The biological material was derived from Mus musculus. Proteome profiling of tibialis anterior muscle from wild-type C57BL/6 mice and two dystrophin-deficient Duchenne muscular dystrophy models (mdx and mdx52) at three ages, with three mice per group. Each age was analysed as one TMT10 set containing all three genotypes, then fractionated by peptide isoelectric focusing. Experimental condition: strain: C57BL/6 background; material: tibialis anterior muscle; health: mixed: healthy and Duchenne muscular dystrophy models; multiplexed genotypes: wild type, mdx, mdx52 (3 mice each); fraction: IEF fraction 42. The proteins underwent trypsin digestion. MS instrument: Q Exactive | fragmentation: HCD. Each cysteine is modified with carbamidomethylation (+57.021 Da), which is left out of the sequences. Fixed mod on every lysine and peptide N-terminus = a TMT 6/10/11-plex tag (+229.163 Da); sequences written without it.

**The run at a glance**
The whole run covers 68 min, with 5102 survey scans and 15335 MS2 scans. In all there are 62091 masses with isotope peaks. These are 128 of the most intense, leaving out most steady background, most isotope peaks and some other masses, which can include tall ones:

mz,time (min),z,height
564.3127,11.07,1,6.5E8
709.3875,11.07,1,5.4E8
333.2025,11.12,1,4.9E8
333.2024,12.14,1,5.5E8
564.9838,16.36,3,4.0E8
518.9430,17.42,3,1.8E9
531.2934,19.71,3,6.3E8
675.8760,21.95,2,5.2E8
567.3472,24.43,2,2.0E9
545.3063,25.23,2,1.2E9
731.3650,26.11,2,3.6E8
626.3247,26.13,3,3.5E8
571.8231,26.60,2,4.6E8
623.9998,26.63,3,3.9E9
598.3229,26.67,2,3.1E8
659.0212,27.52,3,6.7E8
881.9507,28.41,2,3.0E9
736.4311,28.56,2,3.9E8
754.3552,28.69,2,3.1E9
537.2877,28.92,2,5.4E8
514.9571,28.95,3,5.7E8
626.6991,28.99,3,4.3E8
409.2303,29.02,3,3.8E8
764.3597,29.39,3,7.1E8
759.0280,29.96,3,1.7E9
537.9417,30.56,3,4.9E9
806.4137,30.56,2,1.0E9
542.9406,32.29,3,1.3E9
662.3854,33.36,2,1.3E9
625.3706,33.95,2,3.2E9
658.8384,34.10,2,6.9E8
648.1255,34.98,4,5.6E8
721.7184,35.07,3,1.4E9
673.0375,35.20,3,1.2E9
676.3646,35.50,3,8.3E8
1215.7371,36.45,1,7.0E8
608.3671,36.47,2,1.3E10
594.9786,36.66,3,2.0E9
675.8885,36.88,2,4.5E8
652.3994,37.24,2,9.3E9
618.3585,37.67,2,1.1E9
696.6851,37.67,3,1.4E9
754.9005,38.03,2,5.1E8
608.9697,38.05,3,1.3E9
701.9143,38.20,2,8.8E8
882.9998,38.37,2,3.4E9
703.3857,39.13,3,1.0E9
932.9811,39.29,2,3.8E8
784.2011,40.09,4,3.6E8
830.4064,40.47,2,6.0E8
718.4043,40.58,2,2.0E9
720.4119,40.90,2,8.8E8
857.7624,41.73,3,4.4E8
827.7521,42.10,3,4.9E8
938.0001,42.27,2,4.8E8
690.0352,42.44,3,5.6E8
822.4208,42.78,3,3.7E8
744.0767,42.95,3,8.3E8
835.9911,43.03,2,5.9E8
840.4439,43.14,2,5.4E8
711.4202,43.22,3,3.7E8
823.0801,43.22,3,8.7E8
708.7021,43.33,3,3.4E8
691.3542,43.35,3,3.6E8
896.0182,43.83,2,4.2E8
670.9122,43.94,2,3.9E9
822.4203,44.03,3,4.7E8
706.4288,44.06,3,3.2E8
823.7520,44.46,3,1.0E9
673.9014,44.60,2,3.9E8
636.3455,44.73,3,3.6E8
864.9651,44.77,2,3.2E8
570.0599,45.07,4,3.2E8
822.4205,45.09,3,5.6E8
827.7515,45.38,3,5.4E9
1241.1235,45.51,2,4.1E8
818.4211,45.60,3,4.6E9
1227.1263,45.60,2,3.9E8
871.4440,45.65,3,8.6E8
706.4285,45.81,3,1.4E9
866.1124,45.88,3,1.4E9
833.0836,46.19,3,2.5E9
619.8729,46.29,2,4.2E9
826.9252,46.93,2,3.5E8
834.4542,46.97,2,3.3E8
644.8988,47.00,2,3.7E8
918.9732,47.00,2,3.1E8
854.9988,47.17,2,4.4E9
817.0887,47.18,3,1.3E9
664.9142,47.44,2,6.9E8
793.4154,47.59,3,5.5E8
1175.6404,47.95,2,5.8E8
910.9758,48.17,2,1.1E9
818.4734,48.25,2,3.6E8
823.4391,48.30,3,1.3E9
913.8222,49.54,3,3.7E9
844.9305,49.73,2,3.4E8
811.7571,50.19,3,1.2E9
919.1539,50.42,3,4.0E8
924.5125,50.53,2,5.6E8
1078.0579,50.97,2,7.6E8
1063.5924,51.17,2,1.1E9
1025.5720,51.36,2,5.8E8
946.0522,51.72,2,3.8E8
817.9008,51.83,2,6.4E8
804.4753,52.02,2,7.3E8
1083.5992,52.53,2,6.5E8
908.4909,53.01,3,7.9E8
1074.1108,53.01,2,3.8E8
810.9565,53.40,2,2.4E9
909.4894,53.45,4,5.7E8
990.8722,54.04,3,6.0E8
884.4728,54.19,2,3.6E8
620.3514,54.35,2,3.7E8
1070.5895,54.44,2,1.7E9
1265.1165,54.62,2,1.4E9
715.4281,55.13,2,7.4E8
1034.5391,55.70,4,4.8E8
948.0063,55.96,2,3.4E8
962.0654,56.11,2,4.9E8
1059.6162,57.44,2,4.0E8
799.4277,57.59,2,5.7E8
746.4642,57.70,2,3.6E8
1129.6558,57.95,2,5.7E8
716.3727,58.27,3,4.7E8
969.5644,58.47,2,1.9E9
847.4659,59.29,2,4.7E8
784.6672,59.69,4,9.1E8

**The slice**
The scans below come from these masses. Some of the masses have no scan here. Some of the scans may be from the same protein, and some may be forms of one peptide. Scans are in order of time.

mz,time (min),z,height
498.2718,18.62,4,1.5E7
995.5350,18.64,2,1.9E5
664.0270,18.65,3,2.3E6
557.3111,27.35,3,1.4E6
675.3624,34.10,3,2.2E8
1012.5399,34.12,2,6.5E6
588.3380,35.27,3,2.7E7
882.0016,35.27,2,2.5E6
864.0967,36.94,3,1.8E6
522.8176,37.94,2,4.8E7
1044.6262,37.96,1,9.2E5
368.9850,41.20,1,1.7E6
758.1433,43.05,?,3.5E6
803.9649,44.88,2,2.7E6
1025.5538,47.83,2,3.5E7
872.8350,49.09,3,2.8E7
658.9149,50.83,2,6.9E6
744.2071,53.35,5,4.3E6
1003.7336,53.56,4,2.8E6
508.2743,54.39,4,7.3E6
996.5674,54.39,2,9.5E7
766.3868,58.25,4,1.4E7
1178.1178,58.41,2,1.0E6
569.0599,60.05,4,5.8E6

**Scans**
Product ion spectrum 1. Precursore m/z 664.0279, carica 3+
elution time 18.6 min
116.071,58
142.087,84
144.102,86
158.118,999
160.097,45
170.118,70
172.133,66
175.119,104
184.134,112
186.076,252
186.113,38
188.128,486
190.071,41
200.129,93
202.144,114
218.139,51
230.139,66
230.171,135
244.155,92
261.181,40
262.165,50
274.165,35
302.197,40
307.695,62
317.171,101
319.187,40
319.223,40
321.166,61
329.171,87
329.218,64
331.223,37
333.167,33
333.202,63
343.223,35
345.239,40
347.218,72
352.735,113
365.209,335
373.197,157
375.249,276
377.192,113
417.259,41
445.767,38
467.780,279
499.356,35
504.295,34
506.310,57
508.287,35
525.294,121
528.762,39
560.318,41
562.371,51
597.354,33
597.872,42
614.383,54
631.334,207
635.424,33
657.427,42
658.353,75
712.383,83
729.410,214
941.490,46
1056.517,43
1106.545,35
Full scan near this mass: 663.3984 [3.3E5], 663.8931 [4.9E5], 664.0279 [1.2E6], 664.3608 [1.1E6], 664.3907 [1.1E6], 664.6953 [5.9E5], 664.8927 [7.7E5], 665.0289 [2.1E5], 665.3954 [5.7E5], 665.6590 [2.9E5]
Hits: {"IRDDPDDTEATKR": "confident"}
Fragment matches: y1+ = 175.119; intact tag = 230.171; b3++ = 307.695; y4++ = 352.735; b4++ = 365.209; y5++ = 417.259; y6++ = 467.780; b2+ = 499.356; y7++ = 525.294; b7++ = 528.762; b3-NH3+ = 597.354; b3+ = 614.383; y9++ = 631.334; precursor-NH3+++ = 658.353; b4-NH3+ = 712.383; b4+ = 729.410; b6+ = 941.490; b7+ = 1056.517

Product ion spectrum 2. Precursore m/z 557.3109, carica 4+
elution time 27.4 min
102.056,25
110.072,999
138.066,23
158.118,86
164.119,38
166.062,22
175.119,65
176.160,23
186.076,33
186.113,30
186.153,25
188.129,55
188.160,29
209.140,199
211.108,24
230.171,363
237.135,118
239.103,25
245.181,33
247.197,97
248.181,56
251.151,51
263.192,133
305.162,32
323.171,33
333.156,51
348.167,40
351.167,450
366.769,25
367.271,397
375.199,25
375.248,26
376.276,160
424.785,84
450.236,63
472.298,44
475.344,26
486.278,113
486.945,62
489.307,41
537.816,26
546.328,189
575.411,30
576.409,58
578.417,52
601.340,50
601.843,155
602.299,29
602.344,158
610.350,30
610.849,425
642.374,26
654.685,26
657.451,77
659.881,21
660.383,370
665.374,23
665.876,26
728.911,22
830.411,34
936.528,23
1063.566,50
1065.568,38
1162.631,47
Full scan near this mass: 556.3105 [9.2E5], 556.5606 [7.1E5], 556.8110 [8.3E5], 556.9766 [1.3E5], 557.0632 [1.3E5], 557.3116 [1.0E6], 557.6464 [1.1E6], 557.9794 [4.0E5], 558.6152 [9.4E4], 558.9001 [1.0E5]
Hits: unidentified

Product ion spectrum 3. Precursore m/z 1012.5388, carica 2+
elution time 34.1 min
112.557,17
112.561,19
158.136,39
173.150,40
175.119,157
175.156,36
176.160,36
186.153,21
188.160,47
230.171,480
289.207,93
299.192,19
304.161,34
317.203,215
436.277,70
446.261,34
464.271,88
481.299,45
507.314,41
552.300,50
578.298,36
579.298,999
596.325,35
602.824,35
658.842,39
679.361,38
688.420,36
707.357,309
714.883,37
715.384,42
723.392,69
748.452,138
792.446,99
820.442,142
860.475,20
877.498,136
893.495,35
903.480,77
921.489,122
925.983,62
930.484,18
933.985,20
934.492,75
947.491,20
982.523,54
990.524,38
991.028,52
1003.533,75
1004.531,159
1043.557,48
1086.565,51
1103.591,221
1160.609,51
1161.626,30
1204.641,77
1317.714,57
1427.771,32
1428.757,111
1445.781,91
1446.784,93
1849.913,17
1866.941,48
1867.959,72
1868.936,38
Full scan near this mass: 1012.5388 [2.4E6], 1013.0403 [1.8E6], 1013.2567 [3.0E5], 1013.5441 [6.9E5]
Hits: {"SFDQLTPEESKER": "confident"}
Fragment matches: y1+ = 175.119; intact tag = 230.171; a1+ = 289.207; y2+ = 304.161; b1+ = 317.203; a2+ = 436.277; b2-H2O+ = 446.261; b2+ = 464.271; y7++ = 552.300; b3+ = 579.298; y8++ = 602.824; a4+ = 679.361; b4+ = 707.357; y10-NH3++ = 714.883; y10-NH3++ iso1 = 715.384; y10++ = 723.392; y4+ = 748.452; a5+ = 792.446; b5+ = 820.442; y5-NH3+ = 860.475; y5+ = 877.498; a6+ = 893.495; b6-H2O+ = 903.480; b6+ = 921.489; precursor-H2O++ = 1003.533; y7-NH3+ = 1086.565; y7+ = 1103.591; y8+ = 1204.641; y9+ = 1317.714; y10-H2O+ = 1427.771; y10-NH3+ = 1428.757; y10+ = 1445.781; y10+ iso1 = 1446.784

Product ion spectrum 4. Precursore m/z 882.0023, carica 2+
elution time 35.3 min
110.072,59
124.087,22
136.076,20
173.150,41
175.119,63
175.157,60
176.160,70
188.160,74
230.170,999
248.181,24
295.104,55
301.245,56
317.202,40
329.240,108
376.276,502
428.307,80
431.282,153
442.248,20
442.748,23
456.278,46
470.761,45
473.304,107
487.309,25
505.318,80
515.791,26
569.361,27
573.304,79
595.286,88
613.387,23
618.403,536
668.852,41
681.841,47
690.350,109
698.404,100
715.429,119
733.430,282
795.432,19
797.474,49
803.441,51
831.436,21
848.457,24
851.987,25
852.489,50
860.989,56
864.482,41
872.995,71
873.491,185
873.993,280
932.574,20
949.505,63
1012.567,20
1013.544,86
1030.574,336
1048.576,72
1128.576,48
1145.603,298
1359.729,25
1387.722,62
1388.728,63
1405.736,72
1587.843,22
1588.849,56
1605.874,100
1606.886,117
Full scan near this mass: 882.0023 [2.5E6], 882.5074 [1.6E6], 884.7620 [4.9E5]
Hits: {"SRLEVTDDLEK": "confident"}
Fragment matches: intact tag = 230.170; b1+ = 317.202; y1+ = 376.276; b2-NH3+ = 456.278; b2+ = 473.304; y2-H2O+ = 487.309; y2+ = 505.318; b7++ = 515.791; b3-NH3+ = 569.361; b8++ = 573.304; y3+ = 618.403; b4-NH3+ = 698.404; b4+ = 715.429; y4+ = 733.430; b5-NH3+ = 797.474; y5-NH3+ = 831.436; y5+ = 848.457; precursor-H2O++ = 872.995; precursor-NH3++ = 873.491; precursor-NH3++ iso1 = 873.993; y6+ = 949.505; b7-H2O+ = 1012.567; b7-NH3+ = 1013.544; b7+ = 1030.574; y7+ = 1048.576; b8-NH3+ = 1128.576; b8+ = 1145.603; a10+ = 1359.729; b10+ = 1387.722; b10+ iso1 = 1388.728

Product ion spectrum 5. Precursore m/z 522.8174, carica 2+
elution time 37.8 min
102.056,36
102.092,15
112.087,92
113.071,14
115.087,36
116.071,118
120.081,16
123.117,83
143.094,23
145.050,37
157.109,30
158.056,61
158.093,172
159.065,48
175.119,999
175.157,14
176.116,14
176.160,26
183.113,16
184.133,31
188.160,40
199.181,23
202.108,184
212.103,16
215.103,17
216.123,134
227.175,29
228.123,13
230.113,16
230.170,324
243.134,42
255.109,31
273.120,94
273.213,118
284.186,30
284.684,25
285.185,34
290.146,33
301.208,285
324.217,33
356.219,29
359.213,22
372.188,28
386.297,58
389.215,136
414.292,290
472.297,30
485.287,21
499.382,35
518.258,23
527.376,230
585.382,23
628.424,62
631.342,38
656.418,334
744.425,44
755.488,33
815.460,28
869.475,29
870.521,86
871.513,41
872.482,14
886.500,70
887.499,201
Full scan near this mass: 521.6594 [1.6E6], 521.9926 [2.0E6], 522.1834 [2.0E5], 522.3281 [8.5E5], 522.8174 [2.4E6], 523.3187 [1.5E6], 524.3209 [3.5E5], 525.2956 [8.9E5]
Hits: {"ALLEVDR": "confident"}
Fragment matches: imm(E) = 102.056; imm(R-NH3) = 112.087; y1-H2O+ = 157.109; y1-NH3+ = 158.093; y1+ = 175.119; internal LL-CO = 199.181; internal VD = 215.103; internal LL = 227.175; intact tag = 230.170; internal LE = 243.134; y2-NH3+ = 273.120; a1+ = 273.213; y2+ = 290.146; b1+ = 301.208; internal LLE = 356.219; y3-NH3+ = 372.188; a2+ = 386.297; y3+ = 389.215; b2+ = 414.292; a3+ = 499.382; y4+ = 518.258; b3+ = 527.376; a4+ = 628.424; y5+ = 631.342; b4+ = 656.418; y6+ = 744.425; b5+ = 755.488; b6+ = 870.521

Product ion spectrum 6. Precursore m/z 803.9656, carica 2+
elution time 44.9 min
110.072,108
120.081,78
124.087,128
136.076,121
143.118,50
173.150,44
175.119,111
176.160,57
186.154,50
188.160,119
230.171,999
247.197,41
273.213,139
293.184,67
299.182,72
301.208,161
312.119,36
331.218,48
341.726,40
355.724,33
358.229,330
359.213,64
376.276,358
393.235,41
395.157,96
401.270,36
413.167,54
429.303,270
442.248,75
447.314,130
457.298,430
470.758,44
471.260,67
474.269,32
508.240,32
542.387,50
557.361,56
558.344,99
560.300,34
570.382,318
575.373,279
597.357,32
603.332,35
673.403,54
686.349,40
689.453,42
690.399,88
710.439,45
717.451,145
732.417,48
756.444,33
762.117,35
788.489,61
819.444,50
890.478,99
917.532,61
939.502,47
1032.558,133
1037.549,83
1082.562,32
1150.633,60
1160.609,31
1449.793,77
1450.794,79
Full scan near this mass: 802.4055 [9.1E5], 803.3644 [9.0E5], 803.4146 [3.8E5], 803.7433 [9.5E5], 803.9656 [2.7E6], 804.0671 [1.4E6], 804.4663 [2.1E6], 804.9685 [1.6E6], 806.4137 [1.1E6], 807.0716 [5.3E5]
Hits: {"AGVLFAEDQAK": "confident"}
Fragment matches: imm(F) = 120.081; intact tag = 230.171; a1+ = 273.213; b1+ = 301.208; b2+ = 358.229; y1+ = 376.276; a3+ = 429.303; y2+ = 447.314; b3+ = 457.298; a4+ = 542.387; y3-H2O+ = 557.361; y3-NH3+ = 558.344; b4+ = 570.382; y3+ = 575.373; a5+ = 689.453; y4+ = 690.399; b5+ = 717.451; b6+ = 788.489; y5+ = 819.444; y6+ = 890.478; b7+ = 917.532; b8+ = 1032.558; y7+ = 1037.549; y8+ = 1150.633; b9+ = 1160.609

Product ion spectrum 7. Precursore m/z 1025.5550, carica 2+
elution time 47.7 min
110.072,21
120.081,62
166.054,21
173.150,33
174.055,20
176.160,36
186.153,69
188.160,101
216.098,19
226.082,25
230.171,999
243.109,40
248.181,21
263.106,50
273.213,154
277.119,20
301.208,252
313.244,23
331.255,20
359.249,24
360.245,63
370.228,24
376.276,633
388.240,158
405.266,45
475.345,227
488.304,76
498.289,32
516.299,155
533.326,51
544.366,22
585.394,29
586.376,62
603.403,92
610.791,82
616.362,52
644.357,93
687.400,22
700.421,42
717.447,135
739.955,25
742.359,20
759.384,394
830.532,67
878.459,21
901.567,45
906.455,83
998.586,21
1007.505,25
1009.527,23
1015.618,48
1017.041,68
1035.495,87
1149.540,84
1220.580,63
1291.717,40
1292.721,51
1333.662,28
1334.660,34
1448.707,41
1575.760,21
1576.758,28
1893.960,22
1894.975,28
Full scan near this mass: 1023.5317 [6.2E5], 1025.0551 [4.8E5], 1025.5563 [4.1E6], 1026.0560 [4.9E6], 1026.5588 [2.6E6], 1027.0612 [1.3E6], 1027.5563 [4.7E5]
Hits: {"ASQQDFENALNQVK": "confident"}
Fragment matches: imm(F) = 120.081; internal SQ = 216.098; intact tag = 230.171; internal NQ = 243.109; a1+ = 273.213; internal FE = 277.119; b1+ = 301.208; y1-NH3+ = 359.249; a2+ = 360.245; b2-H2O+ = 370.228; y1+ = 376.276; b2+ = 388.240; y2+ = 475.345; a3+ = 488.304; b3-H2O+ = 498.289; b3+ = 516.299; y3-H2O+ = 585.394; y3-NH3+ = 586.376; y3+ = 603.403; a4+ = 616.362; b4+ = 644.357; y4-NH3+ = 700.421; y4+ = 717.447; b5-NH3+ = 742.359; b5+ = 759.384; y5+ = 830.532; a6+ = 878.459; y6+ = 901.567; b6+ = 906.455; y7-NH3+ = 998.586; a7+ = 1007.505; y7+ = 1015.618; precursor-NH3++ = 1017.041; b7+ = 1035.495; b8+ = 1149.540; b9+ = 1220.580; y9+ = 1291.717; y9+ iso1 = 1292.721; b10+ = 1333.662; b10+ iso1 = 1334.660; b12+ = 1575.760; b12+ iso1 = 1576.758

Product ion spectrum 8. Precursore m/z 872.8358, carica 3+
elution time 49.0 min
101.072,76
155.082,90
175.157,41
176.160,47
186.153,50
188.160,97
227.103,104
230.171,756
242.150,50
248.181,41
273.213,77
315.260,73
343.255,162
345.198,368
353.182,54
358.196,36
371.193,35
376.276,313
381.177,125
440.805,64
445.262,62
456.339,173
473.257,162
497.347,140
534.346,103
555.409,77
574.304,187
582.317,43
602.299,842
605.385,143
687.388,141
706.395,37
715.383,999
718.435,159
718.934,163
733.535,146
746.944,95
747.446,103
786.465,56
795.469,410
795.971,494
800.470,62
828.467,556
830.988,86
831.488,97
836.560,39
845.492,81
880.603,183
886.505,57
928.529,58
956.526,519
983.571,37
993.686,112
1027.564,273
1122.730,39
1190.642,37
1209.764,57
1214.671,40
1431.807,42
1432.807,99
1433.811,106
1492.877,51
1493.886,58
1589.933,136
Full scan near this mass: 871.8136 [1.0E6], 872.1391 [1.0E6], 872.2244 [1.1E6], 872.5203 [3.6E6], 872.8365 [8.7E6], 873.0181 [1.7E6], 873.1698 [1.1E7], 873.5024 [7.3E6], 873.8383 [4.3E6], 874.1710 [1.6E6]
Hits: {"DQELIQAPGPESELFKK": "confident"}
Fragment matches: imm(Q) = 101.072; internal PG = 155.082; internal PE = 227.103; intact tag = 230.171; internal IQ = 242.150; b1+ = 345.198; internal QEL-H2O = 353.182; internal QEL = 371.193; y1+ = 376.276; internal PGPE = 381.177; y3++ = 440.805; a2+ = 445.262; b2+ = 473.257; y4++ = 497.347; a3+ = 574.304; b3+ = 602.299; y6++ = 605.385; a4+ = 687.388; b4+ = 715.383; y8++ = 718.435; y8++ iso1 = 718.934; y2+ = 733.535; y9++ = 746.944; y9++ iso1 = 747.446; y10-H2O++ = 786.465; y10++ = 795.469; y10++ iso1 = 795.971; a5+ = 800.470; b5+ = 828.467; y11++ = 830.988; y11++ iso1 = 831.488; y3+ = 880.603; y12-NH3++ = 886.505; a6+ = 928.529; b6+ = 956.526; y4+ = 993.686; b7+ = 1027.564; y5+ = 1122.730; y6+ = 1209.764; y9+ = 1492.877; y9+ iso1 = 1493.886; y10+ = 1589.933

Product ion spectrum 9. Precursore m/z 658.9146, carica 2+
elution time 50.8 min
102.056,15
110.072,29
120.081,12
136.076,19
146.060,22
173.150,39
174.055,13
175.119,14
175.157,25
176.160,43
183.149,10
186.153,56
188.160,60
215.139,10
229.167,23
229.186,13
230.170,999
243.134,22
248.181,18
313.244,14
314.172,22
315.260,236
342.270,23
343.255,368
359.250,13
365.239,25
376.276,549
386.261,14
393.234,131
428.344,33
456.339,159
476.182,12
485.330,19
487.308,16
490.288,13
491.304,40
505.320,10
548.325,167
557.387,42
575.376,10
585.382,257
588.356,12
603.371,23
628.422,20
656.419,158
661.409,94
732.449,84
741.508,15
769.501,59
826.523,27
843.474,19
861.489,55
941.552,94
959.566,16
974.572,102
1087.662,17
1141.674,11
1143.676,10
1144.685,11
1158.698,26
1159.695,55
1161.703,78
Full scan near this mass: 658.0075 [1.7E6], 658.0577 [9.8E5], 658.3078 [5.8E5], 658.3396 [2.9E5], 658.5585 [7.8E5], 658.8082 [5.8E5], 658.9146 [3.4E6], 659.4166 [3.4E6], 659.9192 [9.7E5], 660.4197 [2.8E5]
Hits: {"ILEALGDK": "confident"}
Fragment matches: imm(E) = 102.056; internal LE-CO = 215.139; intact tag = 230.170; internal LE = 243.134; internal LEA = 314.172; a1+ = 315.260; b1+ = 343.255; y1-NH3+ = 359.250; y1+ = 376.276; a2+ = 428.344; b2+ = 456.339; y2+ = 491.304; y3+ = 548.325; a3+ = 557.387; b3+ = 585.382; a4+ = 628.422; b4+ = 656.419; y4+ = 661.409; y5+ = 732.449; a5+ = 741.508; b5+ = 769.501; b6+ = 826.523; y6-H2O+ = 843.474; y6+ = 861.489; b7+ = 941.552; y7+ = 974.572

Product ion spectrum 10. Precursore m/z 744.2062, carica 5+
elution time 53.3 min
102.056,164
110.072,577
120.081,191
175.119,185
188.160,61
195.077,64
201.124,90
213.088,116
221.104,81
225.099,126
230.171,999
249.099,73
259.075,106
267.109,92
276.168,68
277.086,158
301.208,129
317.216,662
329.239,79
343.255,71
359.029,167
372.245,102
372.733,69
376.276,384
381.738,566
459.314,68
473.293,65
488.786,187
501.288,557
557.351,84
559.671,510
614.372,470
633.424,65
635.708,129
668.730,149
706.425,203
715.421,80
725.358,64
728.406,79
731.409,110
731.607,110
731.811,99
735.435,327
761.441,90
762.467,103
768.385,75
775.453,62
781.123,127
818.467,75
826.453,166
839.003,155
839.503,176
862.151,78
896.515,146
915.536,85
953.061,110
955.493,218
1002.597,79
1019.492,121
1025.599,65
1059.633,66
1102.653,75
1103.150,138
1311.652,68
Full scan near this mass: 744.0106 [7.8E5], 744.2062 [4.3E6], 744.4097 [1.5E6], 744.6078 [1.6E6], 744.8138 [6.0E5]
Hits: {"AAELEM[+15.9949]ELNEHSLVIDTLKEVDETRK via the M+1 peak": "possible", "AAELEM[+15.9949]ELN[+0.9840]EHSLVIDTLKEVDETRK": "possible"}
A deamidated peptide is hard to tell from a heavier isotope of the unmodified one.
Fragment matches under the best match: imm(E) = 102.056; imm(H) = 110.072; internal SL = 201.124; internal HS = 225.099; intact tag = 230.171; internal EH-H2O = 249.099; internal EM[+15.9949]-H2O = 259.075; internal EH = 267.109; internal EM[+15.9949] = 277.086; b1+ = 301.208; y3++ = 317.216; b2+ = 372.245; y4-H2O++ = 372.733; y1+ = 376.276; y4++ = 381.738; a3+ = 473.293; y6++ = 488.786; b3+ = 501.288; y10+++ = 559.671; b4+ = 614.372; y3+ = 633.424; y12+++ = 635.708; y13+++ = 668.730; y14+++ = 706.425; y15+++ = 735.435; y4+ = 762.467; y16+++ = 781.123; b6-CH4SO+ = 826.453; y10++ = 839.003; y10++ iso1 = 839.503; y18+++ = 862.151; y11++ = 896.515; y12++ = 953.061; b7-CH4SO+ = 955.493; y13++ = 1002.597; b7+ = 1019.492; y15++ = 1102.653; y15++ iso1 = 1103.150

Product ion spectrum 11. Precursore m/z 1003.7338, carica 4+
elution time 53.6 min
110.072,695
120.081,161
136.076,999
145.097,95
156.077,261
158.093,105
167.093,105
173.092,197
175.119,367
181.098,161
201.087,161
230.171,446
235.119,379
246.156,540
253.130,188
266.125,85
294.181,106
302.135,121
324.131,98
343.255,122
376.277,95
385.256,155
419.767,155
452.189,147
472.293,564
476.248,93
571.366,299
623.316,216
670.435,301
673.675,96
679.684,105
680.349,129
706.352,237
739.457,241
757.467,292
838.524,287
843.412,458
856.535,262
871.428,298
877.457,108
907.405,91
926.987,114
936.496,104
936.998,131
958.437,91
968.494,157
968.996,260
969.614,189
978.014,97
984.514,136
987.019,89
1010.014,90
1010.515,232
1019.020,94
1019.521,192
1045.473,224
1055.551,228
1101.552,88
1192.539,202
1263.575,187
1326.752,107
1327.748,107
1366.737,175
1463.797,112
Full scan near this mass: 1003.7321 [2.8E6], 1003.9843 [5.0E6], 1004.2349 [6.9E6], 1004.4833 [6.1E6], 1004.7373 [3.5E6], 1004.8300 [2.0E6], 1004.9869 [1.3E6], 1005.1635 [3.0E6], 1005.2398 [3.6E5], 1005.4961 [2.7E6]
Hits: {"LEVVSVLQNDHPM[+15.9949]GGNTYTAEALAFSDHM[+15.9949]FTEAR": "probable"}
Fragment matches: imm(H) = 110.072; imm(F) = 120.081; imm(Y) = 136.076; internal TA-CO = 145.097; y1-NH3+ = 158.093; internal TA = 173.092; y1+ = 175.119; internal AE = 201.087; intact tag = 230.171; internal HP = 235.119; y2+ = 246.156; internal TAE = 302.135; b1+ = 343.255; b2+ = 472.293; y4+ = 476.248; b3+ = 571.366; y5+ = 623.316; b4+ = 670.435; y6-CH4SO+ = 706.352; b5-H2O+ = 739.457; b5+ = 757.467; b6-H2O+ = 838.524; y7-CH4SO+ = 843.412; b6+ = 856.535; y7+ = 907.405; y8-CH4SO+ = 958.437; b16++ = 968.494; b16++ iso1 = 968.996; b7+ = 969.614; b17-H2O++ = 1010.014; b17-NH3++ = 1010.515; b17++ = 1019.020; b17++ iso1 = 1019.521; y9-CH4SO+ = 1045.473; y10-CH4SO+ = 1192.539; y11-CH4SO+ = 1263.575; b10+ = 1326.752; b10+ iso1 = 1327.748; b11+ = 1463.797

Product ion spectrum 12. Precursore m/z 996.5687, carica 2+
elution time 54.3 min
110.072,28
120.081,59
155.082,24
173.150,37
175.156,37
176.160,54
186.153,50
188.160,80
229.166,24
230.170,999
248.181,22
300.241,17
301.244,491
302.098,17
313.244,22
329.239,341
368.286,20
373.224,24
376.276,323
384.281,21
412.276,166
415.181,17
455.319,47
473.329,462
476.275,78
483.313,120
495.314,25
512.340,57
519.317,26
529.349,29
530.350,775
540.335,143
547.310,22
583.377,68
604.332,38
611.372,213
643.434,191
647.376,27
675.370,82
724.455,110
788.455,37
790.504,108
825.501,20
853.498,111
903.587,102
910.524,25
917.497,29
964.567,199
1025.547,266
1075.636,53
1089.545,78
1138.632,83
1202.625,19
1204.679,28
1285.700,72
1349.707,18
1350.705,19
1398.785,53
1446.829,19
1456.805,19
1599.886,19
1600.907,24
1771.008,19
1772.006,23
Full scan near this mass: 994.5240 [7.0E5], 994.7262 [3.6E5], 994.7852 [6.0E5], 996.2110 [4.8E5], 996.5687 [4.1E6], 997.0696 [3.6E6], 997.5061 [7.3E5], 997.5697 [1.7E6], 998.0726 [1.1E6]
Hits: {"VM[+15.9949]AGALEGDLFIGPK": "possible", "VM[+15.9949]AGALEGDIFIGPK": "possible"}
I/L variants: identical fragment masses.
Fragment matches under the best match: imm(F) = 120.081; internal GP = 155.082; intact tag = 230.170; a1+ = 301.244; internal EGD = 302.098; b1+ = 329.239; y1+ = 376.276; b2-CH4SO+ = 412.276; internal LEGD = 415.181; y2-H2O+ = 455.319; y2+ = 473.329; b2+ = 476.275; b3-CH4SO+ = 483.313; y3-H2O+ = 512.340; a3+ = 519.317; y3+ = 530.350; b4-CH4SO+ = 540.335; b3+ = 547.310; b4+ = 604.332; b5-CH4SO+ = 611.372; y4+ = 643.434; a5+ = 647.376; b5+ = 675.370; b6-CH4SO+ = 724.455; b6+ = 788.455; y5+ = 790.504; b7-CH4SO+ = 853.498; y6+ = 903.587; b8-CH4SO+ = 910.524; b7+ = 917.497; precursor-CH4SO++ = 964.567; b9-CH4SO+ = 1025.547; y8+ = 1075.636; b9+ = 1089.545; b10-CH4SO+ = 1138.632; b10+ = 1202.625; y9+ = 1204.679; b11-CH4SO+ = 1285.700; b11+ = 1349.707; b11+ iso1 = 1350.705; b12-CH4SO+ = 1398.785; y14-CH4SO+ = 1599.886

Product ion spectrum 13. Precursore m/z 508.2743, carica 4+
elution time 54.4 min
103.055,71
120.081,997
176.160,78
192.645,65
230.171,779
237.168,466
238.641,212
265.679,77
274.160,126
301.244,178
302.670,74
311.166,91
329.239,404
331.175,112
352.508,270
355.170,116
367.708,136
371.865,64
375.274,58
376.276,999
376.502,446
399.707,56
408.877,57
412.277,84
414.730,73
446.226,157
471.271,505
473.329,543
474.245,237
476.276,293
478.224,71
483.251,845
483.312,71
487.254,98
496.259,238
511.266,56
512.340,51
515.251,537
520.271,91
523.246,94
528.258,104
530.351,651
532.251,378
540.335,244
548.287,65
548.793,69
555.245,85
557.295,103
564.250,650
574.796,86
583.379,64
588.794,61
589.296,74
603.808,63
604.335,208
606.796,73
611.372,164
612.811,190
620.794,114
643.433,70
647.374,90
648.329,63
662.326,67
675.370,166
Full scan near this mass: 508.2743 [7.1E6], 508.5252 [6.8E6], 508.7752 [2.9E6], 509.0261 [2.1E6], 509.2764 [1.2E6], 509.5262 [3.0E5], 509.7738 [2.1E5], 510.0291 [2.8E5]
Hits: no reliable match

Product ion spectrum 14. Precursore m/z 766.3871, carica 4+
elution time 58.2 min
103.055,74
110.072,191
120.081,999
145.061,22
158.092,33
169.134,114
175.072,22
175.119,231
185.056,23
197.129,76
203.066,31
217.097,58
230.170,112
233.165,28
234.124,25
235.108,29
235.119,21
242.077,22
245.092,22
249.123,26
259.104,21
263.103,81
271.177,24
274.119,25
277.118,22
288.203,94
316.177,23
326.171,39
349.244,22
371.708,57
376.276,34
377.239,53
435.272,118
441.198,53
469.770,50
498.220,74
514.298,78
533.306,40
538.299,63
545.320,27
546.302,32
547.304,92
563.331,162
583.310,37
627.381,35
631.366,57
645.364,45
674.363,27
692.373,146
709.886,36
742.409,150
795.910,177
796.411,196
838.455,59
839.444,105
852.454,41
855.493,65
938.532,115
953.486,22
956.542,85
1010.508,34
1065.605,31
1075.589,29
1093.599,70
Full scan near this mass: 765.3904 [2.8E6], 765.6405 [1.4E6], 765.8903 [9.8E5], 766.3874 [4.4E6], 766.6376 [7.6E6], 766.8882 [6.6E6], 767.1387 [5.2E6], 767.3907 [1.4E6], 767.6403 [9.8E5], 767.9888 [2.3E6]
Hits: {"FHLDLTHPVEDGIFDSGNFEQFLR": "confident"}
Fragment matches: imm(H) = 110.072; imm(F) = 120.081; internal SG = 145.061; y1-NH3+ = 158.092; internal PV-CO = 169.134; internal DS-CO = 175.072; y1+ = 175.119; internal DS-H2O = 185.056; internal PV = 197.129; internal DS = 203.066; intact tag = 230.170; internal FD-CO = 235.108; internal HP = 235.119; internal FE-CO = 249.123; internal SGN = 259.104; internal FD = 263.103; y2-NH3+ = 271.177; internal FE = 277.118; y2+ = 288.203; internal PVE = 326.171; a1+ = 349.244; b4++ = 371.708; b1+ = 377.239; y3+ = 435.272; internal PVED = 441.198; b6-H2O++ = 469.770; internal PVEDG = 498.220; b2+ = 514.298; b7-H2O++ = 538.299; y4-H2O+ = 545.320; y4-NH3+ = 546.302; b7++ = 547.304; y4+ = 563.331; b3+ = 627.381; b9++ = 645.364; y5-H2O+ = 674.363; y5+ = 692.373; b10++ = 709.886; b4+ = 742.409; b12++ = 795.910; b12++ iso1 = 796.411; y6+ = 839.444; b13++ = 852.454; b5+ = 855.493; b6-H2O+ = 938.532; y7+ = 953.486; b6+ = 956.542; y8+ = 1010.508; a7+ = 1065.605; b7-H2O+ = 1075.589; b7+ = 1093.599

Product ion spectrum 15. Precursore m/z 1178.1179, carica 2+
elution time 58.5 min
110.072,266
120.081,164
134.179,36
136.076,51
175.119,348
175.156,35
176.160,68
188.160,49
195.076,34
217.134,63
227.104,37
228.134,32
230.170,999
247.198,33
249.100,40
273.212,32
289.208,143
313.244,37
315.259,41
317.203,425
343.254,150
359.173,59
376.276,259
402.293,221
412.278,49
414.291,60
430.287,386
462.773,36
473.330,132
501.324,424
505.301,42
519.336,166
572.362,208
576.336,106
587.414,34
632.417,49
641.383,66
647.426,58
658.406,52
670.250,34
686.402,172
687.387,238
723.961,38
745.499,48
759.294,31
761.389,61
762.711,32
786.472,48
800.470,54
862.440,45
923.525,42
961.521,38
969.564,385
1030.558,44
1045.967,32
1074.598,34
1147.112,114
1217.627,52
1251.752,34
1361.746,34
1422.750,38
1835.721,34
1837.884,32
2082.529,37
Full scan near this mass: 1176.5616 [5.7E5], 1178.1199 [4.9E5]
Hits: {"SIAANM[+15.9949]TFAEIVTPFNIDR": "confident"}
Fragment matches: imm(F) = 120.081; y1+ = 175.119; intact tag = 230.170; a1+ = 289.208; b1+ = 317.203; internal PFN = 359.173; a2+ = 402.293; b2-H2O+ = 412.278; b2+ = 430.287; a3+ = 473.330; b3+ = 501.324; b4+ = 572.362; a5+ = 658.406; b5+ = 686.402; y6+ = 761.389; y7+ = 862.440; y8+ = 961.521; y9+ = 1074.598; y16-NH3+ = 1837.884

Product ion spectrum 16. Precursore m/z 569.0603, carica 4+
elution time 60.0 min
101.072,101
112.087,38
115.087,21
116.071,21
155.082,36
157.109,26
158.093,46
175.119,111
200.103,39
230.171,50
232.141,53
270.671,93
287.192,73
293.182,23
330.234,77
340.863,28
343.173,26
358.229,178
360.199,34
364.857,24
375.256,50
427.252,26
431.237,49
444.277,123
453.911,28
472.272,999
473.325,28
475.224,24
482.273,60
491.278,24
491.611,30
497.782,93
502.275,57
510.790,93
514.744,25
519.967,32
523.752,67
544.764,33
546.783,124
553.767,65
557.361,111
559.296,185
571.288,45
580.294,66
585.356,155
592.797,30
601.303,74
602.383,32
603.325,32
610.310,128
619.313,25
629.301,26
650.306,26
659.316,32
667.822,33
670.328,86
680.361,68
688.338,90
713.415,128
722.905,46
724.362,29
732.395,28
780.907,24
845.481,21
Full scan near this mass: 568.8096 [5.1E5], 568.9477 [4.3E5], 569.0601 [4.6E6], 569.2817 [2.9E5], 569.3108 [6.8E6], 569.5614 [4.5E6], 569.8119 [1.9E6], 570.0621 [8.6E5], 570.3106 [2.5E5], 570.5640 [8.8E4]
Hits: no reliable match

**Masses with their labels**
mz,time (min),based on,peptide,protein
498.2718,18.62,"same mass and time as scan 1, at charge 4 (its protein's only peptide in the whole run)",IRDDPDDTEATKR,Smox (rests on one peptide)
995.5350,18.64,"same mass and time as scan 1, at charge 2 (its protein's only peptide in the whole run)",IRDDPDDTEATKR,Smox (rests on one peptide)
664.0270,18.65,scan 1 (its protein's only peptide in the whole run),IRDDPDDTEATKR,Smox (rests on one peptide)
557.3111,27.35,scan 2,not assigned,-
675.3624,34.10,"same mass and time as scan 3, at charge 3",SFDQLTPEESKER,Calu
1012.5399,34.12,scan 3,SFDQLTPEESKER,Calu
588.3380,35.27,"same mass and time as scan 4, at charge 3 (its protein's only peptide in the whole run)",SRLEVTDDLEK,Ppm1a (rests on one peptide)
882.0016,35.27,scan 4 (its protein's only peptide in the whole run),SRLEVTDDLEK,Ppm1a (rests on one peptide)
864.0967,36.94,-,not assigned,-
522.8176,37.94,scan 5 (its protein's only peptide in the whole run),ALLEVDR,Hmcn2 (rests on one peptide)
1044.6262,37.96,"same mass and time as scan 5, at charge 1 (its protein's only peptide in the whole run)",ALLEVDR,Hmcn2 (rests on one peptide)
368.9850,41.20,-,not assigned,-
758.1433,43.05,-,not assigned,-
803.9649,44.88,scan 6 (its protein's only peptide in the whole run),AGVLFAEDQAK,Pop1 (rests on one peptide)
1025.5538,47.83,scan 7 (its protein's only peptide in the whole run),ASQQDFENALNQVK,Eci2 (rests on one peptide)
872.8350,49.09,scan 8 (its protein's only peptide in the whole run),DQELIQAPGPESELFKK,Map4 (rests on one peptide)
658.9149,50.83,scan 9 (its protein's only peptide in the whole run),ILEALGDK,Sorbs2 (rests on one peptide)
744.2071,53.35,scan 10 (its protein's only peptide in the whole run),AAELEM[+15.9949]ELNEHSLVIDTLKEVDETRK via the M+1 peak (uncertain),Pfdn2 (rests on one peptide)
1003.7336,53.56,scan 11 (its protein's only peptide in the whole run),LEVVSVLQNDHPM[+15.9949]GGNTYTAEALAFSDHM[+15.9949]FTEAR,Col6a6 (rests on one peptide)
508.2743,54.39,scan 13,not assigned,-
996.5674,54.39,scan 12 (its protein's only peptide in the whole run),VM[+15.9949]AGALEGDLFIGPK (I or L uncertain),Actr1a (or a close relative) (rests on one peptide)
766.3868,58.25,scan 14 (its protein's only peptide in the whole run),FHLDLTHPVEDGIFDSGNFEQFLR,Rpl22l1 (rests on one peptide)
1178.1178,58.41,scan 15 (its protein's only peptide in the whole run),SIAANM[+15.9949]TFAEIVTPFNIDR,Polr2a (rests on one peptide)
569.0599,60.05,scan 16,not assigned,-